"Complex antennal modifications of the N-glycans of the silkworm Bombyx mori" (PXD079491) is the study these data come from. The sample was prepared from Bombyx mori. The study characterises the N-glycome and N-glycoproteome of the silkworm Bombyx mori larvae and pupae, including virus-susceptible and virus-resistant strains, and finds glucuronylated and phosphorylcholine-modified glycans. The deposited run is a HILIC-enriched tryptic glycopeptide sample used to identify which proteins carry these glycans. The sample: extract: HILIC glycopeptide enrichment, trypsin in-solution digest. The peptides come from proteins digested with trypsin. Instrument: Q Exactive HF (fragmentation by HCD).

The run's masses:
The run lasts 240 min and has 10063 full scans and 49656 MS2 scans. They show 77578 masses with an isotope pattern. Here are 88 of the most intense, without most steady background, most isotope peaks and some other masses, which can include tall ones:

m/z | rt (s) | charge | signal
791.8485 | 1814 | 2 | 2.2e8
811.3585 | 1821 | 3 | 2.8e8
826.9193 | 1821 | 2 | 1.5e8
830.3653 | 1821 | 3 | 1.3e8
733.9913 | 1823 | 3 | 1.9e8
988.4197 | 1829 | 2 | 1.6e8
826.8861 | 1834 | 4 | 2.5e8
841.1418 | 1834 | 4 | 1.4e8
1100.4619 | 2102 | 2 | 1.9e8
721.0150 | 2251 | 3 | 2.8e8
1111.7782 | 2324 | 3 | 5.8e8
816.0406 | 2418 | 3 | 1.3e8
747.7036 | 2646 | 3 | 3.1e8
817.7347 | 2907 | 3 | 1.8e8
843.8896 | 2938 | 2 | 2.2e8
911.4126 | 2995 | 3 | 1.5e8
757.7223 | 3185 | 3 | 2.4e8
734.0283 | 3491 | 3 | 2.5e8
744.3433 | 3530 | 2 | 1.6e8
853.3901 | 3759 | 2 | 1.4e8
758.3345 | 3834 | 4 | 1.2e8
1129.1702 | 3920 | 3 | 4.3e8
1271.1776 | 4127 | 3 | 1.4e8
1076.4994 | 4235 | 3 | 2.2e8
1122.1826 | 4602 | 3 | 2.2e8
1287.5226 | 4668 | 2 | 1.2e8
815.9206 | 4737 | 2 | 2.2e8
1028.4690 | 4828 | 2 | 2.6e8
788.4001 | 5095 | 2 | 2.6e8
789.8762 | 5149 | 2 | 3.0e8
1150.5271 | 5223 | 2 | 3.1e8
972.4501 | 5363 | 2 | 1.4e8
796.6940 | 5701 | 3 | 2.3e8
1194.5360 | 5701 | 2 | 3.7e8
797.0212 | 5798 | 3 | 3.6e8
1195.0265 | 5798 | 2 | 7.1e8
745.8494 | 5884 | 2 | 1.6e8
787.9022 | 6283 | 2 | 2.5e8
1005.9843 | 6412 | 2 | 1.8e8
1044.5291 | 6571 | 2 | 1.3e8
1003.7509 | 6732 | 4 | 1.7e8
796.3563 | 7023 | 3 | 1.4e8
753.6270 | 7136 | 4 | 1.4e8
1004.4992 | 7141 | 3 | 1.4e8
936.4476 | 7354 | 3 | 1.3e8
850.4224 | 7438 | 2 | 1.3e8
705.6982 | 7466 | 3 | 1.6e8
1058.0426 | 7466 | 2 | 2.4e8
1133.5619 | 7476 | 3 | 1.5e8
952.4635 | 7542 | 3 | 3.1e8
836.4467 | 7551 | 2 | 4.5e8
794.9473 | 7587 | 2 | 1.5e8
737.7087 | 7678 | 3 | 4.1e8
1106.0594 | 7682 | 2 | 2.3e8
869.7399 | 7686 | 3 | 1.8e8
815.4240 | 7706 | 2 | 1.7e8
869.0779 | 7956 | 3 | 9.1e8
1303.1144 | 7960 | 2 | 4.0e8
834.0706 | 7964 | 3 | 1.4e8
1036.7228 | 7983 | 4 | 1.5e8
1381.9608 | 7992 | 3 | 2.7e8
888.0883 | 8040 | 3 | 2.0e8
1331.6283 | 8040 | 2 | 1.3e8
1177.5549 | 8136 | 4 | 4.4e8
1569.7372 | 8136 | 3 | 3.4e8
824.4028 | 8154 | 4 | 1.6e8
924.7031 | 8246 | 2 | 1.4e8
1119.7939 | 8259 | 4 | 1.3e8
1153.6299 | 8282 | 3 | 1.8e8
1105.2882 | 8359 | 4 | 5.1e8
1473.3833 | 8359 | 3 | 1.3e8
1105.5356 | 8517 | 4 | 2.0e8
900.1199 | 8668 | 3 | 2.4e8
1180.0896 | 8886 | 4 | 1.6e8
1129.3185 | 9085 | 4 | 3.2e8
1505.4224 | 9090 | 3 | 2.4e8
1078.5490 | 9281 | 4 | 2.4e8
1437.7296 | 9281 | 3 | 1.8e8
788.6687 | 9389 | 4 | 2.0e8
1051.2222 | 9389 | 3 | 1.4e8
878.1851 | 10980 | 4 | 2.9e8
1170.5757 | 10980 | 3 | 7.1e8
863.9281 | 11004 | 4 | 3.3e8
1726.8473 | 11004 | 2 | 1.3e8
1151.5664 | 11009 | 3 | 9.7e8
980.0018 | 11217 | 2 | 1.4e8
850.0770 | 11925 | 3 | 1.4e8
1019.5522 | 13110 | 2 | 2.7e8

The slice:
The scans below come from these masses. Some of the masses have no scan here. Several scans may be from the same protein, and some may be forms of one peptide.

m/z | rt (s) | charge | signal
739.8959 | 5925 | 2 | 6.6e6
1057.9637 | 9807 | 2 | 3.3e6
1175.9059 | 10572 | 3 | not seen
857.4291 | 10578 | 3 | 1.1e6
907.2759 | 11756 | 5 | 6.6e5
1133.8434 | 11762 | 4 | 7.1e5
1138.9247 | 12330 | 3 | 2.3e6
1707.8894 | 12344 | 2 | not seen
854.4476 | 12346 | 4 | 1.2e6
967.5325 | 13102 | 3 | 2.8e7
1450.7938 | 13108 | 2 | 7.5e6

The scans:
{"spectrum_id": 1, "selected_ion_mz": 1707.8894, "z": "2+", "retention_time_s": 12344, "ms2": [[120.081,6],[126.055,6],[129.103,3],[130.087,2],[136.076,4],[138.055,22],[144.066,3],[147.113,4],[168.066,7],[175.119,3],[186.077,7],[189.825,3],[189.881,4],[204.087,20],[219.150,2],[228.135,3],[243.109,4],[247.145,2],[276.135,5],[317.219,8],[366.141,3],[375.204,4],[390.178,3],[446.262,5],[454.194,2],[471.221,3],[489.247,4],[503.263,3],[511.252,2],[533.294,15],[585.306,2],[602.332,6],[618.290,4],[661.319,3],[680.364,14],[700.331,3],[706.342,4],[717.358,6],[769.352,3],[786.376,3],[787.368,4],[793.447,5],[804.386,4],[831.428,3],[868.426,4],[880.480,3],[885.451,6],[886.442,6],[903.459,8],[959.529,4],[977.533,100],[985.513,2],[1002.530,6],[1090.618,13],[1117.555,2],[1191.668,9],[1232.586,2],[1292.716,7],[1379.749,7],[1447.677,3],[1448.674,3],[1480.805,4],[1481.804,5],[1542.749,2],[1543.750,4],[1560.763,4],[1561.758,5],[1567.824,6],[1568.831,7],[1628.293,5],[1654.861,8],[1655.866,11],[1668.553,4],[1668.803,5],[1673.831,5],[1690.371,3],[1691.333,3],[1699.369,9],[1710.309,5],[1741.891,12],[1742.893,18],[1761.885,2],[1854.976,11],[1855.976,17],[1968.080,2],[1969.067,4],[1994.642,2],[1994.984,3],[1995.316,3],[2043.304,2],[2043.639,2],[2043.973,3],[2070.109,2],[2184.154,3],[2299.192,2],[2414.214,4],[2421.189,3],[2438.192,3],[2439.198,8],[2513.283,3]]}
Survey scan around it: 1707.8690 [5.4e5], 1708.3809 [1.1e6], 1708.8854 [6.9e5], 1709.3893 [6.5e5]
Peak annotations: 120.081 = imm(F) | 129.103 = y1-18 | 130.087 = y1-17 | 147.113 = y1 | 219.150 = a2 | 228.135 = internal NL | 243.109 = internal QN | 247.145 = b2 | 276.135 = internal FQ | 317.219 = y3 | 375.204 = b3 | 390.178 = internal FQN | 446.262 = y4 | 471.221 = internal QNLD | 489.247 = b4 | 503.263 = internal FQNL | 533.294 = y5 | 585.306 = b5-17 | 602.332 = b5 | 661.319 = internal PSLFSE | 680.364 = y6 | 700.331 = b6-17 | 717.358 = b6 | 786.376 = b7-18 | 787.368 = b7-17 | 793.447 = y7 | 804.386 = b7 | 880.480 = y8 | 885.451 = b8-18 | 903.459 = b8 | 959.529 = y9-18 | 977.533 = y9 | 1002.530 = b9 | 1090.618 = y10 | 1117.555 = b10 | 1191.668 = y11 | 1232.586 = b11 | 1292.716 = y12 | 1379.749 = y13 | 1447.677 = b13 | 1448.674 = b13 iso1 | 1480.805 = y14 | 1481.804 = y14 iso1 | 1542.749 = b14-18 | 1543.750 = b14-18 iso1 | 1560.763 = b14 | 1561.758 = b14 iso1 | 1567.824 = y15 | 1568.831 = y15 iso1 | 1654.861 = y16 | 1655.866 = y16 iso1 | 1673.831 = b15 | 1699.369 = p-17^2+ | 1741.891 = y17 | 1742.893 = y17 iso1 | 1854.976 = y18 | 1855.976 = y18 iso1 | 2421.189 = b23-17 | 2438.192 = b23 | 2439.198 = b23 iso1
Suggested sequence: VFQNLDSVVDDNTILSSSTSTTLPSLFSEGLK (near certain)

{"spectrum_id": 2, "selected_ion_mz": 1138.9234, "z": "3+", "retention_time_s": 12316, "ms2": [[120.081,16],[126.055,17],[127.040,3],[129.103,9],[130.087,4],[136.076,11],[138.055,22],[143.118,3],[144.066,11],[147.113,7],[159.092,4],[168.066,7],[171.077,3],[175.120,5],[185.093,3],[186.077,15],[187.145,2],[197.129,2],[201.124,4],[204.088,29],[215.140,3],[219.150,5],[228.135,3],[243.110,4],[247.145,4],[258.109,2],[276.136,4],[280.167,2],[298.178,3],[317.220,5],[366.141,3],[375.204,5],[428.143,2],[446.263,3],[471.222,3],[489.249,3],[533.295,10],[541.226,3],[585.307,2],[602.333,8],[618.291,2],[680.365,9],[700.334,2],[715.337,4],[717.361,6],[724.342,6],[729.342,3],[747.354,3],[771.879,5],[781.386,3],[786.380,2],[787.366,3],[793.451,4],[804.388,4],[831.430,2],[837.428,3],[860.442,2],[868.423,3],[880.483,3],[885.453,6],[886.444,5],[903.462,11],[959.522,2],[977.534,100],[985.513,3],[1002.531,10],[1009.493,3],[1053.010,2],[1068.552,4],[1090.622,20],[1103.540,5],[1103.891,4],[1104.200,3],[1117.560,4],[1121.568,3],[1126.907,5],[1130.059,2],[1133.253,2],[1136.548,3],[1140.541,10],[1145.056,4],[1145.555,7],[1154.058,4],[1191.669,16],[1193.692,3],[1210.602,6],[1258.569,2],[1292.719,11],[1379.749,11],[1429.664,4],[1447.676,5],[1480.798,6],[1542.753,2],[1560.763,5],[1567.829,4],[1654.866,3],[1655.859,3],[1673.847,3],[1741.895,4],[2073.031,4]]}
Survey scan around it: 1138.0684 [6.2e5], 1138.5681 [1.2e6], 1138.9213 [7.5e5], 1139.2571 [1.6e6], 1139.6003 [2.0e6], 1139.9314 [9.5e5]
The same neutral mass as scan 1, at another charge and at about the same time. Shared peaks include that scan's y10, y11, y12, y13, y14, y15, y16 and y17.
Peak annotations: 120.081 = imm(F) | 129.103 = y1-18 | 130.087 = y1-17 | 147.113 = y1 | 185.093 = internal PS | 187.145 = internal TI-28 | 197.129 = internal TI-18 | 201.124 = internal LS | 215.140 = internal TI | 219.150 = a2 | 228.135 = internal NL | 243.110 = internal QN | 247.145 = b2 | 276.136 = internal FQ | 280.167 = internal LPS-18 | 298.178 = internal LPS | 317.220 = y3 | 375.204 = b3 | 446.263 = y4 | 471.222 = internal QNLD | 489.249 = b4 | 533.295 = y5 | 585.307 = b5-17 | 602.333 = b5 | 680.365 = y6 | 700.334 = b6-17 | 717.361 = b6 | 786.380 = b7-18 | 787.366 = b7-17 | 793.451 = y7 | 804.388 = b7 | 880.483 = y8 | 885.453 = b8-18 | 886.444 = b8-17 | 903.462 = b8 | 959.522 = y9-18 | 977.534 = y9 | 985.513 = b9-17 | 1002.531 = b9 | 1090.622 = y10 | 1117.560 = b10 | 1191.669 = y11 | 1292.719 = y12 | 1379.749 = y13 | 1429.664 = b13-18 | 1447.676 = b13 | 1480.798 = y14 | 1542.753 = b14-18 | 1560.763 = b14 | 1567.829 = y15 | 1654.866 = y16 | 1655.859 = y16 iso1 | 1673.847 = b15 | 1741.895 = y17
Suggested sequence: VFQNLDSVVDDNTILSSSTSTTLPSLFSEGLK (near certain)

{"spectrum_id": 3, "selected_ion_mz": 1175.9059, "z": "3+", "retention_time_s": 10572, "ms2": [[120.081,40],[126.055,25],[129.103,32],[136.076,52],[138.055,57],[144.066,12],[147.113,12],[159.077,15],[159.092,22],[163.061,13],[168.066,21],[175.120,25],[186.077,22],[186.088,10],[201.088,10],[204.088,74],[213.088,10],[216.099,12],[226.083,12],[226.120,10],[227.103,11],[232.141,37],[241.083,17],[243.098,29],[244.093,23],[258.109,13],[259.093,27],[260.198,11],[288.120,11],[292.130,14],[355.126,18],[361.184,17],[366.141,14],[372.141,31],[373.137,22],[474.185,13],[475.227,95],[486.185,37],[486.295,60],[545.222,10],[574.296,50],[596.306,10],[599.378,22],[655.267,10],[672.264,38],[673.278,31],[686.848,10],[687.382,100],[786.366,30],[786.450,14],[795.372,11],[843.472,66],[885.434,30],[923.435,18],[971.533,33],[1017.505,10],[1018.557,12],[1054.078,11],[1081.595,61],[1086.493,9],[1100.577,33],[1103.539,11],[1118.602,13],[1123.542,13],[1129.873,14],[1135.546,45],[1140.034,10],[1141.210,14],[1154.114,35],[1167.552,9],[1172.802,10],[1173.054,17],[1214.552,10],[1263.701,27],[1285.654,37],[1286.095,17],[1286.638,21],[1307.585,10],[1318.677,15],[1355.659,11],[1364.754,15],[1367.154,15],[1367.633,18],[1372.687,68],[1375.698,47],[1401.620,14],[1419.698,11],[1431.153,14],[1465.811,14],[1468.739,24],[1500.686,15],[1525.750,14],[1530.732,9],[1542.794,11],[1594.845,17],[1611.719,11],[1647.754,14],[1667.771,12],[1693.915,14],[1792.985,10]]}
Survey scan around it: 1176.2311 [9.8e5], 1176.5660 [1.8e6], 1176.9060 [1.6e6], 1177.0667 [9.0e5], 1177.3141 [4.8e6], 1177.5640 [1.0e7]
Peak annotations: 120.081 = imm(F) | 136.076 = imm(Y) | 175.120 = y1 | 292.130 = b2 | 361.184 = y6-17^2+ | 923.435 = b17-17^2+ | 1285.654 = y10 | 1367.154 = y23^2+ | 1667.771 = b29-17^2+
Suggested sequence: [Carbamidomethyl]-YAFLGALETAHLNAEGM[Oxidation]QSYIDRYGETIYR (long shot)

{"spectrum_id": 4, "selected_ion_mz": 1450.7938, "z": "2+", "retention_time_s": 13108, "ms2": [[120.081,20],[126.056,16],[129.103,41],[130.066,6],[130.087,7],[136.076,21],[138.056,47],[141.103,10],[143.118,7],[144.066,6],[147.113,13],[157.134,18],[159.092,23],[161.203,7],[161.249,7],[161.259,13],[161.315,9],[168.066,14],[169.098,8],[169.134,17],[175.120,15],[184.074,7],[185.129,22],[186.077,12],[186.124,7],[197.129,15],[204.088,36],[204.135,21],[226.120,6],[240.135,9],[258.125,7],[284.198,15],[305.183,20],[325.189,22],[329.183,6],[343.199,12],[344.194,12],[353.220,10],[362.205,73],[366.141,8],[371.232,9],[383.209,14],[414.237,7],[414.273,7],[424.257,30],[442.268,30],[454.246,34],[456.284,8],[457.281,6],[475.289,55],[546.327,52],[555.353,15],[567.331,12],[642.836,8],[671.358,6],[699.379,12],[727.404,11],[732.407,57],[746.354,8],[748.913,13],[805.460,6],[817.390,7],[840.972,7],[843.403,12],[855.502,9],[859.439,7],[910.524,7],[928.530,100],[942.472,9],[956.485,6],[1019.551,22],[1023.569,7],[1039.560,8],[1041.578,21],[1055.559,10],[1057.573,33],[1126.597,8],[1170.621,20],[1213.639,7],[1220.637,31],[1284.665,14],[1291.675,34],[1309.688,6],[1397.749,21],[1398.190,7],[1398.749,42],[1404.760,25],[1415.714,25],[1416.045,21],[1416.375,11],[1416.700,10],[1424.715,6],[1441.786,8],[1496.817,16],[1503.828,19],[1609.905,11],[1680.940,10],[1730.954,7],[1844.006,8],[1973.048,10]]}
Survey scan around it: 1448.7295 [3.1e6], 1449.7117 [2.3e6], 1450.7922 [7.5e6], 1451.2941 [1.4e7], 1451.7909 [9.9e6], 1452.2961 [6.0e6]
Peak annotations: 129.103 = y1-18 | 130.087 = y1-17 | 136.076 = imm(Y) | 147.113 = y1 | 157.134 = a2 | 159.092 = imm(W) | 169.134 = internal PV-28 | 185.129 = b2 | 186.124 = y2-18 | 197.129 = internal PV | 204.135 = y2 | 258.125 = internal WA | 284.198 = b3 | 305.183 = y3 | 329.183 = internal SAIG | 343.199 = internal AIGT | 344.194 = y4-18 | 353.220 = b4-18 | 362.205 = y4 | 371.232 = b4 | 383.209 = internal PVW | 414.237 = internal IGDK | 414.273 = a5 | 424.257 = b5-18 | 442.268 = b5 | 454.246 = internal PVWA | 457.281 = y5-18 | 475.289 = y5 | 546.327 = y6 | 555.353 = b6 | 567.331 = internal PVWAI | 699.379 = b13^2+ | 727.404 = b8 | 732.407 = y7 | 748.913 = b14^2+ | 805.460 = b15^2+ | 840.972 = b16^2+ | 855.502 = b9 | 910.524 = y9-18 | 928.530 = y9 | 1023.569 = b10-18 | 1039.560 = y10-18 | 1041.578 = b10 | 1057.573 = y10 | 1170.621 = b11 | 1213.639 = b22^2+ | 1220.637 = y11 | 1284.665 = b12 | 1291.675 = y12 | 1397.749 = b13 | 1404.760 = y13 | 1441.786 = p-18^2+ | 1496.817 = b14 | 1503.828 = y14 | 1609.905 = b15 | 1680.940 = b16 | 1730.954 = y16 | 1844.006 = b17 | 1973.048 = b18
Suggested sequence: ALVSAIGDKWENIVLAYEPVWAIGTGK (near certain)

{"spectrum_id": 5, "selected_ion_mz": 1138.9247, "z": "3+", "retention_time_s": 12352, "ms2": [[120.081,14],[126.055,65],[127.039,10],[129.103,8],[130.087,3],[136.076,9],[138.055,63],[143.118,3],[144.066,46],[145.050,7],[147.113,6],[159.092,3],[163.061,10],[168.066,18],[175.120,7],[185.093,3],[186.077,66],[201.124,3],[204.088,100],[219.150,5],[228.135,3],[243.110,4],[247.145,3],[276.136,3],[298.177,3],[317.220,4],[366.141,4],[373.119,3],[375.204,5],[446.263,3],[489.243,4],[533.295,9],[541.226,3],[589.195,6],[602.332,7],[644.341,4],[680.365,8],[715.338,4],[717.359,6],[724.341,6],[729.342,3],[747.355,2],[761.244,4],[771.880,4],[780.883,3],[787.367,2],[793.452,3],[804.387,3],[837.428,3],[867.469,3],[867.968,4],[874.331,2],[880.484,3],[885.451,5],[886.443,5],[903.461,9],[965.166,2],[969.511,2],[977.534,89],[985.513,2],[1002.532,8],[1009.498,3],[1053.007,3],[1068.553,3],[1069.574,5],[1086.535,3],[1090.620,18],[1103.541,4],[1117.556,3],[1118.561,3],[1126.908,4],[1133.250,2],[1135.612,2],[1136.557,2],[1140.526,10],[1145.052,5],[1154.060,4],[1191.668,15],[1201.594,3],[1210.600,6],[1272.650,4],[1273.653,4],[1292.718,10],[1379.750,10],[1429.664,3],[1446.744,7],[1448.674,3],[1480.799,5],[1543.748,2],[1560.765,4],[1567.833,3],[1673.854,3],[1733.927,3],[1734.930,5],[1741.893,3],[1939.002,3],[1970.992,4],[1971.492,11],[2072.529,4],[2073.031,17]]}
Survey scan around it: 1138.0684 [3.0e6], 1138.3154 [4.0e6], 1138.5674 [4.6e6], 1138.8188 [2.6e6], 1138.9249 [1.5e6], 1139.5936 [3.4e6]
The same precursor as scan 2. Shared peaks include scan 2's y9, y10, y11, y12, y13, y14, y15 and y17.
Peak annotations: 120.081 = imm(F) | 129.103 = y1-18 | 130.087 = y1-17 | 147.113 = y1 | 219.150 = a2 | 247.145 = b2 | 298.177 = internal LPS | 317.220 = y3 | 375.204 = b3 | 446.263 = y4 | 489.243 = b4 | 533.295 = y5 | 602.332 = b5 | 680.365 = y6 | 717.359 = b6 | 787.367 = b7-17 | 793.452 = y7 | 804.387 = b7 | 880.484 = y8 | 885.451 = b8-18 | 886.443 = b8-17 | 903.461 = b8 | 977.534 = y9 | 985.513 = b9-17 | 1002.532 = b9 | 1090.620 = y10 | 1117.556 = b10 | 1118.561 = b10 iso1 | 1133.250 = p-17^3+ | 1191.668 = y11 | 1292.718 = y12 | 1379.750 = y13 | 1429.664 = b13-18 | 1480.799 = y14 | 1543.748 = b14-17 | 1560.765 = b14 | 1567.833 = y15 | 1673.854 = b15 | 1741.893 = y17
Suggested sequence: VFQNLDSVVDDNTILSSSTSTTLPSLFSEGLK (near certain)

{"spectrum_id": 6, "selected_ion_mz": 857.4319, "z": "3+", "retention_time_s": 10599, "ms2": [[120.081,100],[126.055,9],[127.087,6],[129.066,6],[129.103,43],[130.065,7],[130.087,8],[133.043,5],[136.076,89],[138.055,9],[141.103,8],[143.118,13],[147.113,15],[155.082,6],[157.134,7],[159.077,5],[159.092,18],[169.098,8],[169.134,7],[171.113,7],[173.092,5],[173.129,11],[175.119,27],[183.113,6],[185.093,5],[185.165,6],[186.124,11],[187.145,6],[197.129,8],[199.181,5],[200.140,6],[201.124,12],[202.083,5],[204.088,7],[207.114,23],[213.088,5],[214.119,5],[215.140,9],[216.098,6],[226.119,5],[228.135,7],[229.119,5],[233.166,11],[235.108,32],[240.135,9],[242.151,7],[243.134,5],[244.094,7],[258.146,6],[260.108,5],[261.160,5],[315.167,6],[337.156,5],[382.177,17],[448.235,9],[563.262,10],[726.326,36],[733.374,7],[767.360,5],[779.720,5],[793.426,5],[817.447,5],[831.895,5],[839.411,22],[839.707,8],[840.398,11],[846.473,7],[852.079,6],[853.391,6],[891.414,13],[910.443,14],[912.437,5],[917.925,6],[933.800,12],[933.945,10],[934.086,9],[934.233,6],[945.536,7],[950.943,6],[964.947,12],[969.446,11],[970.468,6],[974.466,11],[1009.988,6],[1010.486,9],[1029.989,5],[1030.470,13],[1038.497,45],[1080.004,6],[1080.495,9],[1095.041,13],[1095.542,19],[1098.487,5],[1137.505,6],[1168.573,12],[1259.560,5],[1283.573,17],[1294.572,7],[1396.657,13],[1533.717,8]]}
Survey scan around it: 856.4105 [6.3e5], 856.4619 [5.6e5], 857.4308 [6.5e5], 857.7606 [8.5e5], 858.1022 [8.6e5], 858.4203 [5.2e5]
Peak annotations: 120.081 = imm(F) | 129.066 = internal GA | 136.076 = imm(Y) | 143.118 = internal LG-28 | 155.082 = internal TA-18 | 171.113 = internal LG | 173.092 = internal TA | 175.119 = y1 | 200.140 = internal LN-28 | 201.124 = internal ID-28 | 207.114 = a2 | 215.140 = internal LE-28 | 216.098 = internal QS | 228.135 = internal LN | 229.119 = internal ID | 233.166 = internal FL-28 | 235.108 = b2 | 242.151 = internal LGA | 243.134 = internal LE | 260.108 = internal MQ | 261.160 = internal FL | 382.177 = b3 | 767.360 = y13^2+ | 917.925 = y16^2+ | 950.943 = b18-17^2+ | 969.446 = y8 | 974.466 = y17^2+ | 1009.988 = y18^2+ | 1010.486 = y18^2+ iso1 | 1029.989 = y19-17^2+ | 1038.497 = y19^2+ | 1095.041 = y20^2+ | 1095.542 = y20^2+ iso1 | 1098.487 = y9 | 1168.573 = y21^2+ | 1283.573 = y11 | 1396.657 = y12 | 1533.717 = y13
Suggested sequence: YAFLGALETAHLNAEGMQSYIDR (near certain)

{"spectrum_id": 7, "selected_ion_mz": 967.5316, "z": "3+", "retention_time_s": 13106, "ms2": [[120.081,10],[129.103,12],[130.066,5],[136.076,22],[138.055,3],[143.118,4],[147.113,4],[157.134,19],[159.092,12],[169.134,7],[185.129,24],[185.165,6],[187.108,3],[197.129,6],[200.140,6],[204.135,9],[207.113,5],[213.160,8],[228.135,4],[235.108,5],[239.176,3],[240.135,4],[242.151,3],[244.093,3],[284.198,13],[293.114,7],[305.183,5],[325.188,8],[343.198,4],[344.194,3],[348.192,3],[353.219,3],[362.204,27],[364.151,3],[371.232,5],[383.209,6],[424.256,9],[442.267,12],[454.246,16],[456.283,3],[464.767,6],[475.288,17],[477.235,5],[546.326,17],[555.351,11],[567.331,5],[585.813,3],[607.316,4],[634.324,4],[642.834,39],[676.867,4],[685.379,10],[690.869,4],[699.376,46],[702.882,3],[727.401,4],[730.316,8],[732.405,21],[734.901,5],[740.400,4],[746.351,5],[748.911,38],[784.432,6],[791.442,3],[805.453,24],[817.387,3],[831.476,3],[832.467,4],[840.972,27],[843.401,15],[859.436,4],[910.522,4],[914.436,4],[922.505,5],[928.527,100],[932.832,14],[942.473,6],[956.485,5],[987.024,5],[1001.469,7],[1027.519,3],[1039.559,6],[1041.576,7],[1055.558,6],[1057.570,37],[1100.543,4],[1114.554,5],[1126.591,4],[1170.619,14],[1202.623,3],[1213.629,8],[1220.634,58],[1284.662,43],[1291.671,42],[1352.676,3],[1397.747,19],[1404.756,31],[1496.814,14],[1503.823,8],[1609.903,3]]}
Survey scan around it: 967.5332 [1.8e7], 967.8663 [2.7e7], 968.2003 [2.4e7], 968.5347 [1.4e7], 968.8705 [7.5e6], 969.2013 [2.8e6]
The same neutral mass as scan 4, in a different charge state and at about the same time. The peaks in common include scan 4's y6, y7, y9, y10, y11, y12, y13 and y14.
Peak annotations: 129.103 = y1-18 | 136.076 = imm(Y) | 147.113 = y1 | 157.134 = a2 | 159.092 = imm(W) | 169.134 = internal PV-28 | 185.129 = b2 | 185.165 = internal LV-28 | 187.108 = y2-17 | 197.129 = internal PV | 200.140 = internal NI-28 | 204.135 = y2 | 207.113 = internal AY-28 | 213.160 = internal LV | 228.135 = internal NI | 235.108 = internal AY | 242.151 = internal AIG | 244.093 = internal EN | 284.198 = b3 | 293.114 = internal YE | 305.183 = y3 | 343.198 = internal AIGT | 344.194 = y4-18 | 348.192 = internal LAY | 353.219 = b4-18 | 362.204 = y4 | 364.151 = internal AYE | 371.232 = b4 | 383.209 = internal PVW | 424.256 = b5-18 | 442.267 = b5 | 454.246 = internal PVWA | 464.767 = y9^2+ | 475.288 = y5 | 477.235 = internal LAYE | 546.326 = y6 | 555.351 = b6 | 567.331 = internal PVWAI | 585.813 = b11^2+ | 634.324 = b12-17^2+ | 642.834 = b12^2+ | 690.869 = b13-17^2+ | 699.376 = b13^2+ | 702.882 = y13^2+ | 727.401 = b8 | 732.405 = y7 | 740.400 = b14-17^2+ | 748.911 = b14^2+ | 805.453 = b15^2+ | 831.476 = y8 | 840.972 = b16^2+ | 910.522 = y9-18 | 922.505 = b17^2+ | 928.527 = y9 | 987.024 = b18^2+ | 1039.559 = y10-18 | 1041.576 = b10 | 1057.570 = y10 | 1170.619 = b11 | 1202.623 = y11-18 | 1220.634 = y11 | 1284.662 = b12 | 1291.671 = y12 | 1397.747 = b13 | 1404.756 = y13 | 1496.814 = b14 | 1503.823 = y14 | 1609.903 = b15
Suggested sequence: ALVSAIGDKWENIVLAYEPVWAIGTGK (near certain)

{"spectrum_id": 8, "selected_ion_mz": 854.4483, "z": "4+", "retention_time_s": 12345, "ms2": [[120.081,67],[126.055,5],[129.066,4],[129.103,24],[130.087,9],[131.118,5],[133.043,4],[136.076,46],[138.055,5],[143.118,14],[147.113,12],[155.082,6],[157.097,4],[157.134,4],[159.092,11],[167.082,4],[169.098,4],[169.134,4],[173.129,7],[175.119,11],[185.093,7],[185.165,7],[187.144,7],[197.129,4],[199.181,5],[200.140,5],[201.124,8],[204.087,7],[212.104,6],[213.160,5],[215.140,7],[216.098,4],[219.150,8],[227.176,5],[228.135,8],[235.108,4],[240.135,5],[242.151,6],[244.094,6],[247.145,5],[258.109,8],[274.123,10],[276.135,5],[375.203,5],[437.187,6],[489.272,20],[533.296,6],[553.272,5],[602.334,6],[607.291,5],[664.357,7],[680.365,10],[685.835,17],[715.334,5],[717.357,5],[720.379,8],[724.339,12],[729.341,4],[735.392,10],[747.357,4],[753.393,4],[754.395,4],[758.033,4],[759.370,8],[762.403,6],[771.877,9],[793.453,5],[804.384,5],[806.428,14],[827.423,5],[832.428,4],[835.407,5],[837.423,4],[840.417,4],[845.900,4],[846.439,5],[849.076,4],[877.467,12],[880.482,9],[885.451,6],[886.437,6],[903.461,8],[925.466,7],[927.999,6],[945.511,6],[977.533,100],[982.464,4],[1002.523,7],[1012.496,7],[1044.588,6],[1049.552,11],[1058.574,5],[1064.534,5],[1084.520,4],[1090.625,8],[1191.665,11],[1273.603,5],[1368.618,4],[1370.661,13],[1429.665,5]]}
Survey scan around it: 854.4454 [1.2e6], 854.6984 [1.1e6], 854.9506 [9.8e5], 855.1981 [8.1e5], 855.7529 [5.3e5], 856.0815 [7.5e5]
The same neutral mass as scan 1, at another charge and at about the same time. The peaks in common include scan 1's y1, y5, y6, y7, y8, y9, y10 and y11.
Peak annotations: 120.081 = imm(F) | 129.103 = y1-18 | 130.087 = y1-17 | 147.113 = y1 | 219.150 = a2 | 247.145 = b2 | 375.203 = b3 | 489.272 = y9^2+ | 533.296 = y5 | 602.334 = b5 | 680.365 = y6 | 717.357 = b6 | 793.453 = y7 | 804.384 = b7 | 880.482 = y8 | 885.451 = b8-18 | 886.437 = b8-17 | 903.461 = b8 | 927.999 = y18^2+ | 977.533 = y9 | 1002.523 = b9 | 1090.625 = y10 | 1191.665 = y11 | 1429.665 = b13-18
Suggested sequence: VFQNLDSVVDDNTILSSSTSTTLPSLFSEGLK (near certain)

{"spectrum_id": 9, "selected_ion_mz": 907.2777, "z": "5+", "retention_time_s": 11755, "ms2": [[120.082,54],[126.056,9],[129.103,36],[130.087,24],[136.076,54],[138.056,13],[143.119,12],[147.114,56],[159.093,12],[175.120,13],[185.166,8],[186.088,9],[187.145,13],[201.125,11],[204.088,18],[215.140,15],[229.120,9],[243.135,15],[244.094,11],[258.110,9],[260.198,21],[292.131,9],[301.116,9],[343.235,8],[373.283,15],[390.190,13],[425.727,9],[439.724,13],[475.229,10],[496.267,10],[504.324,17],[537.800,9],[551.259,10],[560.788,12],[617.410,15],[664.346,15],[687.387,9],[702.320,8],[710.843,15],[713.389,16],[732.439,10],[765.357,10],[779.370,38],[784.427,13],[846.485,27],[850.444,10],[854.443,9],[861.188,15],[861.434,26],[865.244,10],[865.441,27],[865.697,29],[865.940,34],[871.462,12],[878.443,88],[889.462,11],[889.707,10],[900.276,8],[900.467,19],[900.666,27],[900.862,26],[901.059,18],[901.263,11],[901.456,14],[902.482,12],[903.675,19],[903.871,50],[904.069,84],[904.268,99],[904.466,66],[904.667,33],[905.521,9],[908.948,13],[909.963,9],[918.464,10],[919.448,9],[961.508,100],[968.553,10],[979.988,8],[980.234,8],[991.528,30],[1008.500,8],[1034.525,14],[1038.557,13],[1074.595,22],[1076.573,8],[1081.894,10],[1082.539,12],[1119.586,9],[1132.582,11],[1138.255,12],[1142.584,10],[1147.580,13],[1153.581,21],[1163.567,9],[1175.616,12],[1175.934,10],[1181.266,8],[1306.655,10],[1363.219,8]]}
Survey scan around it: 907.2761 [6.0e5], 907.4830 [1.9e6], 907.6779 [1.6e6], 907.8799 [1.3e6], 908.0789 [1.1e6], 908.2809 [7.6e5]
Peak annotations: no ion series assigned
Suggested sequence: no reliable match

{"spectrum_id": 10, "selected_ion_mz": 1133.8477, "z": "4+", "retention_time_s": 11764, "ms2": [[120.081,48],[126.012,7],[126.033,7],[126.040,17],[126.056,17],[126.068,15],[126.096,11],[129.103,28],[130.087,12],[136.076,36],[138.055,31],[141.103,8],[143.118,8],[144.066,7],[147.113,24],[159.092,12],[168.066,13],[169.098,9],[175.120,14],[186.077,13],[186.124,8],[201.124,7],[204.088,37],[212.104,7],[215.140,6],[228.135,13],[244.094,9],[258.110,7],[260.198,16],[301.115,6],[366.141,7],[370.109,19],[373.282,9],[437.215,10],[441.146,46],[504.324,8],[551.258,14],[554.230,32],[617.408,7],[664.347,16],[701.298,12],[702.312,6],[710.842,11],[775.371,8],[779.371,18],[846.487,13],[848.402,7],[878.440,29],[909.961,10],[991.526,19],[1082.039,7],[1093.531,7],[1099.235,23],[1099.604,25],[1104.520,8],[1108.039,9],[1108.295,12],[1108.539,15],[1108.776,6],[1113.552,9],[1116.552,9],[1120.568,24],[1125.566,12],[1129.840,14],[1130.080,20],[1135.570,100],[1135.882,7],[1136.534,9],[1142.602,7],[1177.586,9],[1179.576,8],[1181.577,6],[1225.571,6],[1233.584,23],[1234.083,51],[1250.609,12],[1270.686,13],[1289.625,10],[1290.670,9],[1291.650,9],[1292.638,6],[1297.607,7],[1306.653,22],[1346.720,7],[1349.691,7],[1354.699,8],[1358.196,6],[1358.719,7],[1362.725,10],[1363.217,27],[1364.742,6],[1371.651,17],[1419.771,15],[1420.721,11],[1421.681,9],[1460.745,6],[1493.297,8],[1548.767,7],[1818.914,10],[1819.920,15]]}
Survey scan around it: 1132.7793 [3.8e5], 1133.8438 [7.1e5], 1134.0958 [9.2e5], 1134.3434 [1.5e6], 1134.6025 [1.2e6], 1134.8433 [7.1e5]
Peak annotations: no ion series assigned
Suggested sequence: not identified

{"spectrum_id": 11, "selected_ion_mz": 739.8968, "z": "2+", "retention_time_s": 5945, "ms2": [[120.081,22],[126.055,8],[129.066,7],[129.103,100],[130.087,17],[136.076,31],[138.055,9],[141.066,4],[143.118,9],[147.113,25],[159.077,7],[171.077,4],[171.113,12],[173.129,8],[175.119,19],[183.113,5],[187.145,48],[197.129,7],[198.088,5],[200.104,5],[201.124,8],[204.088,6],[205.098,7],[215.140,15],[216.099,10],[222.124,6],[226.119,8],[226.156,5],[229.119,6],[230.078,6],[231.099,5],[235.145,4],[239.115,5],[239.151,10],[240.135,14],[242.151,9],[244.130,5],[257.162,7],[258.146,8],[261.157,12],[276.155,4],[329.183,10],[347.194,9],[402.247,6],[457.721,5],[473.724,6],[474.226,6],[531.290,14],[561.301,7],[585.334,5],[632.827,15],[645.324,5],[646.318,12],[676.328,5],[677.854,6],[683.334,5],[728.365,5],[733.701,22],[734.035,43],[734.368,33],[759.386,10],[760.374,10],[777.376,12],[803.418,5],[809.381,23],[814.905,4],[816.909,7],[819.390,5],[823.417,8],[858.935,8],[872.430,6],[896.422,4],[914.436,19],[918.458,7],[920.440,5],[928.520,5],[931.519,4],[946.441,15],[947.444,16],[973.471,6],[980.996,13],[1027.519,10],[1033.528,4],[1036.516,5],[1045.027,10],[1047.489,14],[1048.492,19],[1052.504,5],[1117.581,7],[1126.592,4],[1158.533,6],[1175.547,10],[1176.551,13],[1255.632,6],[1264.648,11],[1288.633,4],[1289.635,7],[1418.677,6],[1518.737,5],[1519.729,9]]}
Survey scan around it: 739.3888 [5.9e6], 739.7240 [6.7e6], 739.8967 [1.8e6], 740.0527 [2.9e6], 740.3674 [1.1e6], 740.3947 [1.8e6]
Peak annotations: 120.081 = imm(F) | 129.103 = y1-18 | 130.087 = y1-17 | 147.113 = y1 | 187.145 = a2 | 197.129 = b2-18 | 215.140 = b2 | 258.146 = y2-18 | 276.155 = y2 | 329.183 = y3-18 | 347.194 = y3 | 632.827 = y11^2+ | 803.418 = y7 | 920.440 = b8 | 931.519 = y8 | 1033.528 = b9 | 1117.581 = y10 | 1264.648 = y11
Suggested sequence: TIFGEKDELVAEK (near certain)
Likely co-fragmented peptide: KQSLQLTEIQTHYDEVQR, 3+, precursor 739.39. Ions: 175.119 = y1 | 257.162 = b2 | 402.247 = y3 | 531.290 = y4 | 585.334 = b5 | 646.318 = y5 | 809.381 = y6 | 928.520 = b8 | 946.441 = y7 | 1047.489 = y8 | 1175.547 = y9 | 1288.633 = y10

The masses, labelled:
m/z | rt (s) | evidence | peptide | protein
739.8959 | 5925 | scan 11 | TIFGEKDELVAEK | Tpi
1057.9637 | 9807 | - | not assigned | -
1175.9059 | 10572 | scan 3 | [Carbamidomethyl]-YAFLGALETAHLNAEGM[Oxidation]QSYIDRYGETIYR (only a guess) | Lambda-crystallin-like protein (A0A8R1WNR1), if the peptide is right
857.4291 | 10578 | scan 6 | YAFLGALETAHLNAEGMQSYIDR | Lambda-crystallin-like protein (A0A8R1WNR1)
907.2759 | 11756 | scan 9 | not assigned | -
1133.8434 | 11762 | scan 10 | not assigned | -
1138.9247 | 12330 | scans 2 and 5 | VFQNLDSVVDDNTILSSSTSTTLPSLFSEGLK | Lambda-crystallin-like protein (A0A8R1WNR1)
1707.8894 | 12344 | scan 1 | VFQNLDSVVDDNTILSSSTSTTLPSLFSEGLK | Lambda-crystallin-like protein (A0A8R1WNR1)
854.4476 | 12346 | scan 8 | VFQNLDSVVDDNTILSSSTSTTLPSLFSEGLK | Lambda-crystallin-like protein (A0A8R1WNR1)
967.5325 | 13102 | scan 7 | ALVSAIGDKWENIVLAYEPVWAIGTGK | Tpi
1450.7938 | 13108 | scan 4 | ALVSAIGDKWENIVLAYEPVWAIGTGK | Tpi

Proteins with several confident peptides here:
- Scans 1, 2, 5, 6 and 8: 2 peptides of Lambda-crystallin-like protein (101740023, A0A8R1WNR1). These scans cover residues 106-137 and 233-255 of its 323 residues. Scan 3 may belong here too.
- Scans 4, 7 and 11: 2 peptides of Triosephosphate isomerase (Tpi, P82204). These scans cover residues 99-111 and 148-174 of its 248 residues.